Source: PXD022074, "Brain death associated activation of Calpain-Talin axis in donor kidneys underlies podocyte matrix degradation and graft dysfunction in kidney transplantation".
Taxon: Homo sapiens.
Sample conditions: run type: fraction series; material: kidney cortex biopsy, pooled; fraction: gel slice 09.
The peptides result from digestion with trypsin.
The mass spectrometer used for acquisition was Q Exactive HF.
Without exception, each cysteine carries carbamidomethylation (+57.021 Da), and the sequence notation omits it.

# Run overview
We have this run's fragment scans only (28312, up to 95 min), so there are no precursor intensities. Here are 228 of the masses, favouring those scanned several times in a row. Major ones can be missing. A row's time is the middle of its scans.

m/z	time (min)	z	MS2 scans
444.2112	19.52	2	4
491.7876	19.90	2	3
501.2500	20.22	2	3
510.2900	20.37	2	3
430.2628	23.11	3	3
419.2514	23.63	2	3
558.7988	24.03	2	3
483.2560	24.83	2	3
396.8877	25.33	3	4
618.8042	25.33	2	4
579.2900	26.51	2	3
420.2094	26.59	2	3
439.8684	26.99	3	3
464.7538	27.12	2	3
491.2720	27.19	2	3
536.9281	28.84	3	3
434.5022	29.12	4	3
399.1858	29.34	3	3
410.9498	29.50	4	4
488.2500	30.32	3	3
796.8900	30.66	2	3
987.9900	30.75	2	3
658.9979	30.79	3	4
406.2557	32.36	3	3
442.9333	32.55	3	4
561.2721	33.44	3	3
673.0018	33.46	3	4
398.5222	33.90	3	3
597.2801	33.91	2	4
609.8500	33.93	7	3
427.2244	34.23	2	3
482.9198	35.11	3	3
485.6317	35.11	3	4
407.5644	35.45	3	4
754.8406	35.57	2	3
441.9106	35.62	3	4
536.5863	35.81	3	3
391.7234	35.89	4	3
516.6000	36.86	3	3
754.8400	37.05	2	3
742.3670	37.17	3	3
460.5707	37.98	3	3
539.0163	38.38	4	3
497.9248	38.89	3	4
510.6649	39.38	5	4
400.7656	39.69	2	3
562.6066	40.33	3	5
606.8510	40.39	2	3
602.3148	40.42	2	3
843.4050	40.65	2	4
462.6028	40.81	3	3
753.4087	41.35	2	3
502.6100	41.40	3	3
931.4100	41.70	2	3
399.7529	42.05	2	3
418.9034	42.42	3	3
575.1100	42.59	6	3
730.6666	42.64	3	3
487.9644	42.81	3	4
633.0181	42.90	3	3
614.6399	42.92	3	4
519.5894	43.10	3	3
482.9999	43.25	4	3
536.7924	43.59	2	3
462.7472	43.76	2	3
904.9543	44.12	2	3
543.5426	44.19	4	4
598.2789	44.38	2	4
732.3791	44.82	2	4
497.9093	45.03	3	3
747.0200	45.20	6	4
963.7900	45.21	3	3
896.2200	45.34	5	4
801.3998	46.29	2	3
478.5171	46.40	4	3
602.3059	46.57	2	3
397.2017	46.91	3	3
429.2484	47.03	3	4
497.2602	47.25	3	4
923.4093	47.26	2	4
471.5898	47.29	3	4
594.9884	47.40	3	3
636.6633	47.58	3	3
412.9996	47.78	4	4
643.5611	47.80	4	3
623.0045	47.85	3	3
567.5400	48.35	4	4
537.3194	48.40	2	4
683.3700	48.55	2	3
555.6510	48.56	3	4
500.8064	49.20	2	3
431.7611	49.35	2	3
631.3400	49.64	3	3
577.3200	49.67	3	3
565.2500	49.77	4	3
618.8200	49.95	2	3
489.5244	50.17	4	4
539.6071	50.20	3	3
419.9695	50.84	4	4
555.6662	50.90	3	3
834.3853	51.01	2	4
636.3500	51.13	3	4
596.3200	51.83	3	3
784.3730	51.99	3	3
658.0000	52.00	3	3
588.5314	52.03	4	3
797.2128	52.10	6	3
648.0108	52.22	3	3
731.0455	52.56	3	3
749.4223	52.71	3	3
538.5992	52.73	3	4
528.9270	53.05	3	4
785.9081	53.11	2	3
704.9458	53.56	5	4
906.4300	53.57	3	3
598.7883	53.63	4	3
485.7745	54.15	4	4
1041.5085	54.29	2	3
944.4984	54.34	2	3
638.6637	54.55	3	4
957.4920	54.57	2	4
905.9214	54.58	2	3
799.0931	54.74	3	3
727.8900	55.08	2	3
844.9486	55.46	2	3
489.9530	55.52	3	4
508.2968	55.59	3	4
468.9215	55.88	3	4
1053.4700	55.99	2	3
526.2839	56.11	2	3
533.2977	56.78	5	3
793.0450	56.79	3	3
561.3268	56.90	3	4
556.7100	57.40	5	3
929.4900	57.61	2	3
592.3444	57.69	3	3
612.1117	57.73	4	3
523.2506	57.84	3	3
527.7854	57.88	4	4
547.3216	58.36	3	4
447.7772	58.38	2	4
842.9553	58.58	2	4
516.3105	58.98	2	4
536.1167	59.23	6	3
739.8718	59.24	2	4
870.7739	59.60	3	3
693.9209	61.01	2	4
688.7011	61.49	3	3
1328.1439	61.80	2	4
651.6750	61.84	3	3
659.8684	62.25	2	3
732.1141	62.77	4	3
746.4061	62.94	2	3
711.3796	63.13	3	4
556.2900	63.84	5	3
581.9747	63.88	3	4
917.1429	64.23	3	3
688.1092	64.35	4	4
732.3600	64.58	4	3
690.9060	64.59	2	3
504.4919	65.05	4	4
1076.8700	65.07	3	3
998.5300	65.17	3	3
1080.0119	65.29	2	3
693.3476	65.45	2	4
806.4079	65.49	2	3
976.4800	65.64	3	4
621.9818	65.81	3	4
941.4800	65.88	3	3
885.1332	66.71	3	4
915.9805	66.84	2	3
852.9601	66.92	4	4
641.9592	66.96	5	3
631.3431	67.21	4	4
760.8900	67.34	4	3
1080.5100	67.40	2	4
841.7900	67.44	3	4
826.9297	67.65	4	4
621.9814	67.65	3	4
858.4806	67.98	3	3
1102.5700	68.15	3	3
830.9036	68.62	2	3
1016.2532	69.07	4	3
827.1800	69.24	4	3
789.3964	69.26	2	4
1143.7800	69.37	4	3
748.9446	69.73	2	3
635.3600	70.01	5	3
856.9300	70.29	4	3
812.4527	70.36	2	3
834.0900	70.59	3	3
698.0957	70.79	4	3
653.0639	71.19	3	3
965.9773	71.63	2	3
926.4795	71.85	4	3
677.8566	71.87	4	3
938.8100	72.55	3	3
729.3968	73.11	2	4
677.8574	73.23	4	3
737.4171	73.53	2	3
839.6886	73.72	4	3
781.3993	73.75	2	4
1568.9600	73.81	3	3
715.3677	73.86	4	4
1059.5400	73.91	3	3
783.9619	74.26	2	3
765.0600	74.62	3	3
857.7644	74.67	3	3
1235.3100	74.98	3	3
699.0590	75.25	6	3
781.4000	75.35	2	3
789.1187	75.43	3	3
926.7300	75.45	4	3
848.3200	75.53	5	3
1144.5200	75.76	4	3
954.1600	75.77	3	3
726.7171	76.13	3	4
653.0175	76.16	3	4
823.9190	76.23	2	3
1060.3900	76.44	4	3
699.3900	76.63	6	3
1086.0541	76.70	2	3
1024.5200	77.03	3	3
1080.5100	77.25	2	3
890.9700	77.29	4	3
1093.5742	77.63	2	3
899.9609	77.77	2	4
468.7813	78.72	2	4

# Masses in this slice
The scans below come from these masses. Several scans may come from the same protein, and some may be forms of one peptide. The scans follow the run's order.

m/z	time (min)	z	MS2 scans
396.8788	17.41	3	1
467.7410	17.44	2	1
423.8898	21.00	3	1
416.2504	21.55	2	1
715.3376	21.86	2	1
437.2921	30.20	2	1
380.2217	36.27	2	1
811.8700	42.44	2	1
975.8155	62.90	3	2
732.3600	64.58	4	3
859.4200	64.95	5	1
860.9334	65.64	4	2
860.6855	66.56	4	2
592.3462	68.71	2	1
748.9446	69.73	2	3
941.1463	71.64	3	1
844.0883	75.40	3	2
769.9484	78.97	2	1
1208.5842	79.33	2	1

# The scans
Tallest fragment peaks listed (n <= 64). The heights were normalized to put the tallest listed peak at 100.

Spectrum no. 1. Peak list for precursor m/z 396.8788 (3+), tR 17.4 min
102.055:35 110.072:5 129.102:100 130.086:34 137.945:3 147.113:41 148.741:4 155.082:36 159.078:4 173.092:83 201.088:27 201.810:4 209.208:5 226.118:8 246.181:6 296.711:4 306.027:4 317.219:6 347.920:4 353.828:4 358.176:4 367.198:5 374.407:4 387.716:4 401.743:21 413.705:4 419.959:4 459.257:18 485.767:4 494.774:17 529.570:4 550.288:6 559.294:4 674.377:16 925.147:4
Likeliest peptide: AEADKNDKAVK (0.99)
Interpreted peaks: 147.113 [y1] | 246.181 [y2] | 317.219 [y3] | 674.377 [y6] | 401.743 [y7++] | 459.257 [y8++] | 494.774 [y9++] | 559.294 [y10++] | 201.088 [b2] | 129.102 [y1-H2O] | 130.086 [y1-NH3] | 485.767 [y9-H2O++] | 550.288 [y10-H2O++] | 173.092 [a2] | 102.055 [Imm-E]

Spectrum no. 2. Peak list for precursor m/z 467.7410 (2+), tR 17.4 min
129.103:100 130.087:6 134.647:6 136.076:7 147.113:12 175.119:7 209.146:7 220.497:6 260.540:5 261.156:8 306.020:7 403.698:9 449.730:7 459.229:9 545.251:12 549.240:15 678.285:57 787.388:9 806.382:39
Likeliest peptide: KKEEMNR (0.90)
Interpreted peaks: 175.119 [y1] | 549.240 [y4] | 678.285 [y5] | 806.382 [y6] | 403.698 [y6++] | 459.229 [parent-NH3++]

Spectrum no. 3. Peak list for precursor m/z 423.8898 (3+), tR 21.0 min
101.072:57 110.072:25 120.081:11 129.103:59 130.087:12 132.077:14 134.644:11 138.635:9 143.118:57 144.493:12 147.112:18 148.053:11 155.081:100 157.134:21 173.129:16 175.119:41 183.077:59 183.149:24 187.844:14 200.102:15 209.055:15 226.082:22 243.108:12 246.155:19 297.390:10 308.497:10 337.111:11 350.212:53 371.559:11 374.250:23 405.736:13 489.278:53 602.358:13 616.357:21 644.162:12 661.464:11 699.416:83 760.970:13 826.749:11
Likeliest peptide: EAQNQPIDKAR (0.99)
Interpreted peaks: 175.119 [y1] | 246.155 [y2] | 374.250 [y3] | 489.278 [y4] | 602.358 [y5] | 699.416 [y6] | 350.212 [y6++] | 183.077 [b2-H2O] | 101.072 [Imm-Q]

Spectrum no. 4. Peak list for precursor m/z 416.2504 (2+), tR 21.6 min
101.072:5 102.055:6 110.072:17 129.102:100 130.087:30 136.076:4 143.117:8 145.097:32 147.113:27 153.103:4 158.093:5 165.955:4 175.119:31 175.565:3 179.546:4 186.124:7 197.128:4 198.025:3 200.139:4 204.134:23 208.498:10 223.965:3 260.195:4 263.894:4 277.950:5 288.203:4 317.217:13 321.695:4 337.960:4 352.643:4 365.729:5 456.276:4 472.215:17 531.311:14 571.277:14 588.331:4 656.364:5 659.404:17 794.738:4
Likeliest peptide: TAKDVIGK (0.99)
Interpreted peaks: 147.113 [y1] | 204.134 [y2] | 317.217 [y3] | 531.311 [y5] | 659.404 [y6] | 365.729 [y7++] | 129.102 [y1-H2O] | 130.087 [y1-NH3] | 186.124 [y2-H2O] | 321.695 [y6-NH3++] | 145.097 [a2]

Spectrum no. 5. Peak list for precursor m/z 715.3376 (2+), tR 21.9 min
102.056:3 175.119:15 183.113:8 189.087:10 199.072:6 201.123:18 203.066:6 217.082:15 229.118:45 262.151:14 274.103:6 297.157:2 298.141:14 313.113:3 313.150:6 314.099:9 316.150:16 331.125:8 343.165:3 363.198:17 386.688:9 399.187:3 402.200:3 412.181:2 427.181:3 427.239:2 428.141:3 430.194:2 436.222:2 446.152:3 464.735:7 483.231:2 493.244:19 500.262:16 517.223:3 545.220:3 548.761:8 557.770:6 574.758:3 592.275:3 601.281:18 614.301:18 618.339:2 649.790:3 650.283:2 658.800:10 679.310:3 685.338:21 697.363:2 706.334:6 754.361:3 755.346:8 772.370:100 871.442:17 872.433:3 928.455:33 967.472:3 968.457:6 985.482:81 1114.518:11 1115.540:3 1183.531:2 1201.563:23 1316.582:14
Likeliest peptide: IDSEGGVSANHTSR (0.99)
Interpreted peaks: 175.119 [y1] | 262.151 [y2] | 363.198 [y3] | 500.262 [y4] | 614.301 [y5] | 685.338 [y6] | 772.370 [y7] | 386.688 [y7++] | 871.442 [y8] | 436.222 [y8++] | 928.455 [y9] | 464.735 [y9++] | 985.482 [y10] | 493.244 [y10++] | 1114.518 [y11] | 557.770 [y11++] | 1201.563 [y12] | 601.281 [y12++] | 1316.582 [y13] | 658.800 [y13++] | 229.118 [b2] | 316.150 [b3] | 483.231 [y4-NH3] | 754.361 [y7-H2O] | 755.346 [y7-NH3] | 967.472 [y10-H2O] | 968.457 [y10-NH3] | 548.761 [y11-H2O++] | 592.275 [y12-H2O++] | 649.790 [y13-H2O++] | 650.283 [y13-NH3++] | 298.141 [b3-H2O] | 427.181 [b4-H2O] | 201.123 [a2] | 706.334 [parent-H2O++] | 189.087 [internal TS] | 199.072 [internal SE-H2O] | 203.066 [internal DS] | 217.082 [internal SE] | 274.103 [internal SEG] | 331.125 [internal SEGG] | 102.056 [Imm-E]

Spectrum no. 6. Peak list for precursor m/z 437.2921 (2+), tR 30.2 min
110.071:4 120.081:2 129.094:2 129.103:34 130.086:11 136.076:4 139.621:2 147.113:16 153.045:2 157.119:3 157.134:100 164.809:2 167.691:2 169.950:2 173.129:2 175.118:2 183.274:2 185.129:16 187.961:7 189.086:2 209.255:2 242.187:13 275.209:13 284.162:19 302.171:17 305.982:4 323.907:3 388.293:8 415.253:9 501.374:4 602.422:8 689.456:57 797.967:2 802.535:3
Likeliest peptide: AISTLLKK (0.99)
Interpreted peaks: 147.113 [y1] | 275.209 [y2] | 388.293 [y3] | 501.374 [y4] | 602.422 [y5] | 689.456 [y6] | 802.535 [y7] | 185.129 [b2] | 129.103 [y1-H2O] | 130.086 [y1-NH3] | 157.134 [a2] | 189.086 [internal ST] | 242.187 [internal LK] | 284.162 [internal IST-H2O] | 302.171 [internal IST] | 415.253 [internal ISTL]

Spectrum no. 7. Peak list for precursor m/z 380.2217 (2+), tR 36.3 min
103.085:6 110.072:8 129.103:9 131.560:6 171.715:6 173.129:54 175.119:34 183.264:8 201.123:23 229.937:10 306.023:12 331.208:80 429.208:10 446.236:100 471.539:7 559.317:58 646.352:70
Likeliest peptide: LSTSPVR (0.40) / LSDLVGR (0.10) / ISDLVGR (0.10)
Interpreted peaks (top candidate): 175.119 [y1] | 559.317 [y5] | 646.352 [y6] | 201.123 [b2] | 173.129 [a2]

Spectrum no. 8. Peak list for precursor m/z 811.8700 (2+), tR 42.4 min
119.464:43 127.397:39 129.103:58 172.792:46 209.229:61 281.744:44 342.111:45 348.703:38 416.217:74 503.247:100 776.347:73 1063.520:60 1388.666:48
Likeliest peptide: GDNSSVSSLCISPDGK (0.90)
Interpreted peaks: 416.217 [y4] | 503.247 [y5] | 776.347 [y7] | 1063.520 [y10] | 129.103 [y1-H2O]

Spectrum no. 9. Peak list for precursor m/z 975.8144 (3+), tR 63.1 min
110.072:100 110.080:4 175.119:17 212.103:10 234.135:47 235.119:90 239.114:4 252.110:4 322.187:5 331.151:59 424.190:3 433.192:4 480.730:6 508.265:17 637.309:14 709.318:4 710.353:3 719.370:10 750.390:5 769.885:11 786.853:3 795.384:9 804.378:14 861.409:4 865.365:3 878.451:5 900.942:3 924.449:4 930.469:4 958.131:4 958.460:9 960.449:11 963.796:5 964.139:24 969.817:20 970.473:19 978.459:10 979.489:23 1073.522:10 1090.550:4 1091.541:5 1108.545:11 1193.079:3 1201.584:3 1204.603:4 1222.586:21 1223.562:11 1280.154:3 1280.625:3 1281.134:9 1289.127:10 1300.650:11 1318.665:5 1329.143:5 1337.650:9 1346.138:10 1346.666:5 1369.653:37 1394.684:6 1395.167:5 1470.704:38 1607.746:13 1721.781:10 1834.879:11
Likeliest peptide: HPNGTQETILLNHTFNETQIEWFR (0.99)
Interpreted peaks: 175.119 [y1] | 322.187 [y2] | 508.265 [y3] | 637.309 [y4] | 750.390 [y5] | 878.451 [y6] | 979.489 [y7] | 1108.545 [y8] | 1222.586 [y9] | 1369.653 [y10] | 1470.704 [y11] | 1607.746 [y12] | 804.378 [y12++] | 1721.781 [y13] | 861.409 [y13++] | 1834.879 [y14] | 1289.127 [y21++] | 1346.138 [y22++] | 1394.684 [y23++] | 235.119 [b2] | 865.365 [b8] | 433.192 [b8++] | 978.459 [b9] | 1091.541 [b10] | 1318.665 [b12] | 1090.550 [y8-H2O] | 795.384 [y12-H2O++] | 1201.584 [y19-NH3++] | 1280.154 [y21-H2O++] | 1280.625 [y21-NH3++] | 1337.650 [y22-NH3++] | 331.151 [b3-H2O] | 424.190 [b8-H2O++] | 960.449 [b9-H2O] | 480.730 [b9-H2O++] | 1073.522 [b10-H2O] | 1300.650 [b12-H2O] | 719.370 [b13-H2O++] | 769.885 [b14-H2O++] | 900.942 [b16-NH3++] | 969.817 [parent-H2O+++] | 212.103 [internal PN] | 239.114 [internal HT] | 252.110 [internal NH] | 110.072 [Imm-H] | 1281.134 [y21-NH3++ iso1]

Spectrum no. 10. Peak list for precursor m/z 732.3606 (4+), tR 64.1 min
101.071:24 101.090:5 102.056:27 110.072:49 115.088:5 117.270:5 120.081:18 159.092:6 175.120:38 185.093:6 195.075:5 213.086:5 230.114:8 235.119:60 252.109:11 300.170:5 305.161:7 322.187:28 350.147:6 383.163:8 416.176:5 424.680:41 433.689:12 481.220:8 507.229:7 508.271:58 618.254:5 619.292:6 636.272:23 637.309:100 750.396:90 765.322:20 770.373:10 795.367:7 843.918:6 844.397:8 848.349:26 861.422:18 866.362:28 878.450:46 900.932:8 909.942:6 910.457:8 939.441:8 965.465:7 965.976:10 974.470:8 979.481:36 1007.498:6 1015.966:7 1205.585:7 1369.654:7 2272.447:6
Relative to scan 9, the neutral mass is about 0.99 Da heavier. Recurring here: that scan's y2, y3, y4, y5, y6, y7, y10 and y13++. Moved by the same mass, divided by the ion's charge: scan 9's b8 to 866.362, b8++ to 433.689.
Likeliest peptide: HPN[Deamidated]GTQETILLNHTFNETQIEWFR (0.90) / HPNGTQ[Deamidated]ETILLNHTFNETQIEWFR (0.05)
The fragments leave the site open.
Interpreted peaks (top candidate): 175.120 [y1] | 322.187 [y2] | 508.271 [y3] | 637.309 [y4] | 750.396 [y5] | 878.450 [y6] | 979.481 [y7] | 1369.654 [y10] | 861.422 [y13++] | 235.119 [b2] | 350.147 [b3] | 636.272 [b6] | 765.322 [b7] | 383.163 [b7++] | 866.362 [b8] | 433.689 [b8++] | 909.942 [b16++] | 974.470 [b17++] | 305.161 [y2-NH3] | 619.292 [y4-H2O] | 795.367 [y12-H2O++] | 965.976 [y15-NH3++] | 618.254 [b6-H2O] | 848.349 [b8-H2O] | 424.680 [b8-H2O++] | 481.220 [b9-H2O++] | 770.373 [b14-H2O++] | 843.918 [b15-H2O++] | 844.397 [b15-NH3++] | 900.932 [b16-H2O++] | 965.465 [b17-H2O++] | 1015.966 [b18-H2O++] | 185.093 [internal PN[Deamidated]-CO] | 213.086 [internal PN[Deamidated]] | 230.114 [internal TQ] | 252.109 [internal NH] | 416.176 [internal GTQE] | 101.071 [Imm-Q] | 102.056 [Imm-E] | 110.072 [Imm-H] | 120.081 [Imm-F] | 159.092 [Imm-W]

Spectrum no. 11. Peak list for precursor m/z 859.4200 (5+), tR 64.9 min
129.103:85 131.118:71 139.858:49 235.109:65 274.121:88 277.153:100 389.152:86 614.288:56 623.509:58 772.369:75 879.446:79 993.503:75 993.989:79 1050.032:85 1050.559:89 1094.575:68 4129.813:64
Likeliest peptide: ICDFENASKPQSIQESTGSIIEVLSKIDSEGGVSANHTSR as its M+2 isotope (0.30) / ICDFEN[Deamidated]ASKPQSIQESTGSIIEVLSKIDSEGGVSANHTSR as its M+1 isotope (0.20) / ICDFENASKPQSIQ[Deamidated]ESTGSIIEVLSKIDSEGGVSANHTSR as its M+1 isotope (0.05) / ICDFENASKPQ[Deamidated]SIQESTGSIIEVLSKIDSEGGVSANHTSR as its M+1 isotope (0.05)
Deamidation and a 13C precursor both add about 1 Da.
Interpreted peaks (top candidate): 772.369 [y7] | 879.446 [y17++] | 993.503 [y19++] | 1050.032 [y20++] | 274.121 [b2] | 389.152 [b3]

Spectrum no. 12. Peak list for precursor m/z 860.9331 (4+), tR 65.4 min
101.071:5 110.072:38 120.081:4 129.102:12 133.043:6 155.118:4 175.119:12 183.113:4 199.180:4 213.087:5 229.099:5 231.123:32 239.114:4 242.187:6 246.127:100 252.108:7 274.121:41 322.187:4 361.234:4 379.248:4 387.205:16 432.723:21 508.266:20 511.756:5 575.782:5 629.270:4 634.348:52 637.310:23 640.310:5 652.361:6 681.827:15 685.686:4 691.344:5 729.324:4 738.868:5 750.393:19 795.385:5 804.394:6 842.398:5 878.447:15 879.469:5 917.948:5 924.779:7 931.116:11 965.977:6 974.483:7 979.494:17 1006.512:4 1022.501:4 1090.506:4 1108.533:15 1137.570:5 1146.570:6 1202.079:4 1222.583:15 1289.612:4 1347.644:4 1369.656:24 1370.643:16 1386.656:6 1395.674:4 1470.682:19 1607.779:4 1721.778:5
Relative to scan 10, this peptide measures about 514.29 Da heavier. The peaks in common include that scan's y1, y2, y3, y4, y5, y6, y7 and y10. Moved by the same mass, divided by the ion's charge: scan 10's b7++ to 640.310 (b11++ here).
Likeliest peptide: CIIKHPN[Deamidated]GTQETILLNHTFNETQIEWFR (0.95)
Interpreted peaks: 175.119 [y1] | 322.187 [y2] | 508.266 [y3] | 637.310 [y4] | 750.393 [y5] | 878.447 [y6] | 979.494 [y7] | 1108.533 [y8] | 1222.583 [y9] | 1369.656 [y10] | 1470.682 [y11] | 1607.779 [y12] | 804.394 [y12++] | 1721.778 [y13] | 917.948 [y14++] | 974.483 [y15++] | 274.121 [b2] | 387.205 [b3] | 652.361 [b5] | 432.723 [b7++] | 1022.501 [b9] | 511.756 [b9++] | 575.782 [b10++] | 640.310 [b11++] | 795.385 [y12-H2O++] | 965.977 [y15-NH3++] | 1137.570 [y18-NH3++] | 1386.656 [y23-NH3++] | 634.348 [b5-H2O] | 681.827 [b12-H2O++] | 738.868 [b13-NH3++] | 133.043 [a1] | 246.127 [a2] | 213.087 [internal PN[Deamidated]] | 239.114 [internal HT] | 242.187 [internal IK] | 252.108 [internal NH] | 101.071 [Imm-Q] | 110.072 [Imm-H] | 120.081 [Imm-F]

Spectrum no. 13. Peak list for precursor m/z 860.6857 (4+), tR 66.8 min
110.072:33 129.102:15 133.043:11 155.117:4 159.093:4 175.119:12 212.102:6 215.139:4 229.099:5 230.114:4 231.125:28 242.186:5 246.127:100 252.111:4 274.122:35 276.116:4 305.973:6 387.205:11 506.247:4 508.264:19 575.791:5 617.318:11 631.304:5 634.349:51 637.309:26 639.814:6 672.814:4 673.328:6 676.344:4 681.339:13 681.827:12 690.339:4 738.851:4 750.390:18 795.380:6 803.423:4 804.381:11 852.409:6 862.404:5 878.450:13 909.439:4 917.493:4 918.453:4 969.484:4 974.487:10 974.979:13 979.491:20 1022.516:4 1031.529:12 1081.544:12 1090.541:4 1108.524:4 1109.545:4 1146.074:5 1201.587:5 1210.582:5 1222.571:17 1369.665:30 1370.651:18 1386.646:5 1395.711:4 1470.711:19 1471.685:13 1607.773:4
Relative to scan 12, this peptide measures about 0.99 Da lighter. Shared peaks include scan 12's y6, y7, y9, y10, y11, y12, y12++ and y15++. Shifted by that mass, divided by the ion's charge: that scan's b11++ to 639.814.
Likeliest peptide: CIIKHPNGTQETILLNHTFNETQIEWFR (0.99)
Interpreted peaks: 175.119 [y1] | 508.264 [y3] | 637.309 [y4] | 750.390 [y5] | 878.450 [y6] | 979.491 [y7] | 1222.571 [y9] | 1369.665 [y10] | 1470.711 [y11] | 1607.773 [y12] | 804.381 [y12++] | 974.487 [y15++] | 1081.544 [y17++] | 1146.074 [y18++] | 274.122 [b2] | 387.205 [b3] | 639.814 [b11++] | 690.339 [b12++] | 803.423 [b14++] | 1090.541 [y8-H2O] | 795.380 [y12-H2O++] | 909.439 [y14-NH3++] | 1022.516 [y16-NH3++] | 1201.587 [y19-NH3++] | 634.349 [b5-H2O] | 631.304 [b11-NH3++] | 681.339 [b12-H2O++] | 681.827 [b12-NH3++] | 133.043 [a1] | 246.127 [a2] | 212.102 [internal PN] | 215.139 [internal TI] | 230.114 [internal TQ] | 242.186 [internal IK] | 252.111 [internal NH] | 110.072 [Imm-H] | 159.093 [Imm-W]

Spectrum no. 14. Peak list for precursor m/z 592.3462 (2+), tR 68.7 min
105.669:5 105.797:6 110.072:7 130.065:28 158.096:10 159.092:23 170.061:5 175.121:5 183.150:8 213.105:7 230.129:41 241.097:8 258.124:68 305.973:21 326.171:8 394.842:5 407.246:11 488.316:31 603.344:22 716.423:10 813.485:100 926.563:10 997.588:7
Likeliest peptide: WALPLDLSIR (0.99)
Interpreted peaks: 175.121 [y1] | 488.316 [y4] | 603.344 [y5] | 716.423 [y6] | 813.485 [y7] | 407.246 [y7++] | 926.563 [y8] | 997.588 [y9] | 258.124 [b2] | 230.129 [a2] | 326.171 [internal PLD] | 159.092 [Imm-W]

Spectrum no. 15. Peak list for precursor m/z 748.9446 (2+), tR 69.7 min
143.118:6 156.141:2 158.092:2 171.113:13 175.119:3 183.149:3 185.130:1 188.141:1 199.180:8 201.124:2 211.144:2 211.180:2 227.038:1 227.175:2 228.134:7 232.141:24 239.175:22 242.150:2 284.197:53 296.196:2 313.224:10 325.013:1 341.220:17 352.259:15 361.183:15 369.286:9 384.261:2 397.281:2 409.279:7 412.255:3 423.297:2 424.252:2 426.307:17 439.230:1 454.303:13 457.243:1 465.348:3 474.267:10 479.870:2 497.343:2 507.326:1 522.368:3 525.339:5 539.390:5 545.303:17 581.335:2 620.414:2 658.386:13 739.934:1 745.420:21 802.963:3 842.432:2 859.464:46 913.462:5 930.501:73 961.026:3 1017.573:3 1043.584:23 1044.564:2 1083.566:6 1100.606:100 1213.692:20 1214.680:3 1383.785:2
Likeliest peptide: LGLLGLANSLAIEGR (0.99)
Interpreted peaks: 175.119 [y1] | 232.141 [y2] | 361.183 [y3] | 474.267 [y4] | 545.303 [y5] | 658.386 [y6] | 745.420 [y7] | 859.464 [y8] | 930.501 [y9] | 1043.584 [y10] | 1100.606 [y11] | 1213.692 [y12] | 1383.785 [y14] | 171.113 [b2] | 284.197 [b3] | 397.281 [b4] | 454.303 [b5] | 158.092 [y1-NH3] | 457.243 [y4-NH3] | 842.432 [y8-NH3] | 620.414 [b7-H2O] | 143.118 [a2] | 369.286 [a4] | 426.307 [a5] | 739.934 [parent-H2O++] | 185.130 [internal LA] | 199.180 [internal LL-CO] | 201.124 [internal SL] | 227.175 [internal LL] | 242.150 [internal GLA] | 341.220 [internal GLLG]

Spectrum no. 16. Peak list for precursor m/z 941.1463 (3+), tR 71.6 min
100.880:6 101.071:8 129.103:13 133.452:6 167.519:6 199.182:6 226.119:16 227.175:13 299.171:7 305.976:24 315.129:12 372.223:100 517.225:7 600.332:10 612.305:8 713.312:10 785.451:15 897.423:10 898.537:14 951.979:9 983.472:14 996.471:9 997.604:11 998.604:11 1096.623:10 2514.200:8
Likeliest peptide: GAADTTIILSDEDFM[Oxidation]EVVLGKLDPQK (0.90)
Interpreted peaks: 372.223 [y3] | 600.332 [y5] | 785.451 [y7] | 898.537 [y8] | 997.604 [y9] | 983.472 [y17++] | 315.129 [b4] | 517.225 [b6] | 129.103 [y1-H2O] | 612.305 [b7-H2O] | 101.071 [a2] | 199.182 [internal II-CO] | 226.119 [internal PQ] | 227.175 [internal II] | 998.604 [y9 iso1]

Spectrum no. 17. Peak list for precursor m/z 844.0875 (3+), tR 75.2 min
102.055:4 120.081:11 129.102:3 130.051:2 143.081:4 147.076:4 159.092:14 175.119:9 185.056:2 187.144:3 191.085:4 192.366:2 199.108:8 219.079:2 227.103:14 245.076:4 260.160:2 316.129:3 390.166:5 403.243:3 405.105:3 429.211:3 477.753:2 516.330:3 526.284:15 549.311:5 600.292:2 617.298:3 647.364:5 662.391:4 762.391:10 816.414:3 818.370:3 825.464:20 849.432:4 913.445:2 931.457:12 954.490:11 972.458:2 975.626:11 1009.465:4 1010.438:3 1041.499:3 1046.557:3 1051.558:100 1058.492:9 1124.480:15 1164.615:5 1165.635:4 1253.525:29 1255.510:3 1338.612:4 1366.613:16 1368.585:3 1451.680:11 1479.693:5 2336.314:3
Likeliest peptide: RVFIMDSCDELIPEYLNFIR (0.99)
Interpreted peaks: 175.119 [y1] | 549.311 [y4] | 662.391 [y5] | 825.464 [y6] | 954.490 [y7] | 477.753 [y7++] | 1051.558 [y8] | 526.284 [y8++] | 403.243 [b3] | 516.330 [b4] | 647.364 [b5] | 762.391 [b6] | 849.432 [b7] | 1009.465 [b8] | 1124.480 [b9] | 1253.525 [b10] | 1366.613 [b11] | 1479.693 [b12] | 120.081 [b2-NH3++] | 1338.612 [a11] | 199.108 [internal PE-CO] | 227.103 [internal PE] | 245.076 [internal DE] | 390.166 [internal PEY] | 405.105 [internal CDE] | 102.055 [Imm-E]

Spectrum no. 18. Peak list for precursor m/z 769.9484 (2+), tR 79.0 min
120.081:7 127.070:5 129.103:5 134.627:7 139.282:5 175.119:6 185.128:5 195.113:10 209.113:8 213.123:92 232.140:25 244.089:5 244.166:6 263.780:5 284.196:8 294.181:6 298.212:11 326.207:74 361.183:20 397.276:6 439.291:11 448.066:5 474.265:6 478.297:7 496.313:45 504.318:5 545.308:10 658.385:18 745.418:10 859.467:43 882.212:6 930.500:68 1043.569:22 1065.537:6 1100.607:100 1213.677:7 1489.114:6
Relative to scan 15, the neutral mass is about 42.01 Da heavier. Shared peaks include that scan's y4, y5, y6, y7, y8, y9, y11 and y12. Shifted by that mass: scan 15's b2 to 213.123, b3 to 326.207, b4 to 439.291, b5 to 496.313.
Likeliest peptide: [Acetyl]-LGLLGLANSLAIEGR (0.90)
Interpreted peaks: 175.119 [y1] | 232.140 [y2] | 361.183 [y3] | 474.265 [y4] | 545.308 [y5] | 658.385 [y6] | 745.418 [y7] | 859.467 [y8] | 930.500 [y9] | 1100.607 [y11] | 1213.677 [y12] | 213.123 [b2] | 326.207 [b3] | 439.291 [b4] | 496.313 [b5] | 195.113 [b2-H2O] | 478.297 [b5-H2O] | 185.128 [a2] | 298.212 [a3] | 284.196 [internal GLL]

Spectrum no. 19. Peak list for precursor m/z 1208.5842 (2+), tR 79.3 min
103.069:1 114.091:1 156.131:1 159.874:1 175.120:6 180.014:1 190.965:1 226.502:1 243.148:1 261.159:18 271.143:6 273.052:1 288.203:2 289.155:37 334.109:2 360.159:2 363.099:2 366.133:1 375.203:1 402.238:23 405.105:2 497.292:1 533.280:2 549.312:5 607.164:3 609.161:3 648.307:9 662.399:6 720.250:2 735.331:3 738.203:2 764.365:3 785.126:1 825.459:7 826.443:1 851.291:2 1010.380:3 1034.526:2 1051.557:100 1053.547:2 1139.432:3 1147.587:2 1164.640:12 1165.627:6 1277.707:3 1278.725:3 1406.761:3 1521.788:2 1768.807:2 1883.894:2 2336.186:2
Against scan 17, this peptide measures about 114.09 Da lighter. Recurring here: scan 17's y1, y4, y5, y6 and y8. Moved by the same mass: scan 17's b3 to 289.155 (b2 here), b4 to 402.238 (b3 here), b5 to 533.280 (b4 here), b6 to 648.307 (b5 here), b7 to 735.331 (b6 here).
Likeliest peptide: [Acetyl]-VFIMDSCDELIPEYLNFIR (0.90)
Interpreted peaks: 175.120 [y1] | 288.203 [y2] | 549.312 [y4] | 662.399 [y5] | 825.459 [y6] | 1051.557 [y8] | 1164.640 [y9] | 1277.707 [y10] | 1406.761 [y11] | 1521.788 [y12] | 1883.894 [y15] | 289.155 [b2] | 402.238 [b3] | 533.280 [b4] | 648.307 [b5] | 735.331 [b6] | 1010.380 [b8] | 1139.432 [b9] | 1034.526 [y8-NH3] | 271.143 [b2-H2O] | 114.091 [a1] | 261.159 [a2] | 360.159 [internal IMD] | 363.099 [internal DSC] | 375.203 [internal LNF] | 405.105 [internal CDE] | 764.365 [internal PEYLNF]

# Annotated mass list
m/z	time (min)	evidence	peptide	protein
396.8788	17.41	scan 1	AEADKNDKAVK	HSP90AB1 (or a close relative)
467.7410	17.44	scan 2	KKEEMNR	DNAJC2
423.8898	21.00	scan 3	EAQNQPIDKAR	CSTF3
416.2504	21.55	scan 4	TAKDVIGK	DNAJC2
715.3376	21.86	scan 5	IDSEGGVSANHTSR	HSD17B4
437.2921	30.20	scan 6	AISTLLKK	CSTF3
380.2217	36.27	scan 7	LSTSPVR (only a guess)	-
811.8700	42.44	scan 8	GDNSSVSSLCISPDGK	WDR43
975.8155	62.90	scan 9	HPNGTQETILLNHTFNETQIEWFR	ACO2
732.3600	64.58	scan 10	HPN[Deamidated]GTQETILLNHTFNETQIEWFR (site uncertain)	ACO2
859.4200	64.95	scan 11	ICDFENASKPQSIQESTGSIIEVLSKIDSEGGVSANHTSR as its M+2 isotope (only a guess)	HSD17B4, if the peptide is right
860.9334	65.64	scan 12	CIIKHPN[Deamidated]GTQETILLNHTFNETQIEWFR	ACO2
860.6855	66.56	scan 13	CIIKHPNGTQETILLNHTFNETQIEWFR	ACO2
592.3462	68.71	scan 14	WALPLDLSIR	SLC36A2
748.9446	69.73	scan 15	LGLLGLANSLAIEGR	HSD17B4
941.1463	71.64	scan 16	GAADTTIILSDEDFM[Oxidation]EVVLGKLDPQK	HSD17B4
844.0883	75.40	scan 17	RVFIMDSCDELIPEYLNFIR	HSP90AB1
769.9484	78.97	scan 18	[Acetyl]-LGLLGLANSLAIEGR	HSD17B4
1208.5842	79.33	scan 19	[Acetyl]-VFIMDSCDELIPEYLNFIR	HSP90AB1

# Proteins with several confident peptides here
- Scans 1, 17 and 19: 3 peptides of Heat shock protein HSP 90-beta (HSP90AB1, P08238). These scans cover residues 359-378 and 642-652 of its 724 residues. 1 of the peptides could also come from a close relative.
- Scans 2 and 4: 2 peptides of DnaJ homolog subfamily C member 2 (DNAJC2, Q99543). These scans cover residues 259-265 and 495-502 of its 621 residues.
- Scans 3 and 6: 2 peptides of Cleavage stimulation factor subunit 3 (CSTF3, Q12996). These scans cover residues 41-51 and 331-338 of its 717 residues.
- Scans 5, 15, 16 and 18: 3 peptides of Peroxisomal multifunctional enzyme type 2 (HSD17B4, P51659). These scans cover residues 169-183, 302-315 and 682-707 of its 736 residues. Scan 11 may belong here too.
- Scans 9, 10, 12 and 13: 2 peptides of Aconitate hydratase, mitochondrial (ACO2, Q99798). These scans cover residues 740-767 of its 780 residues.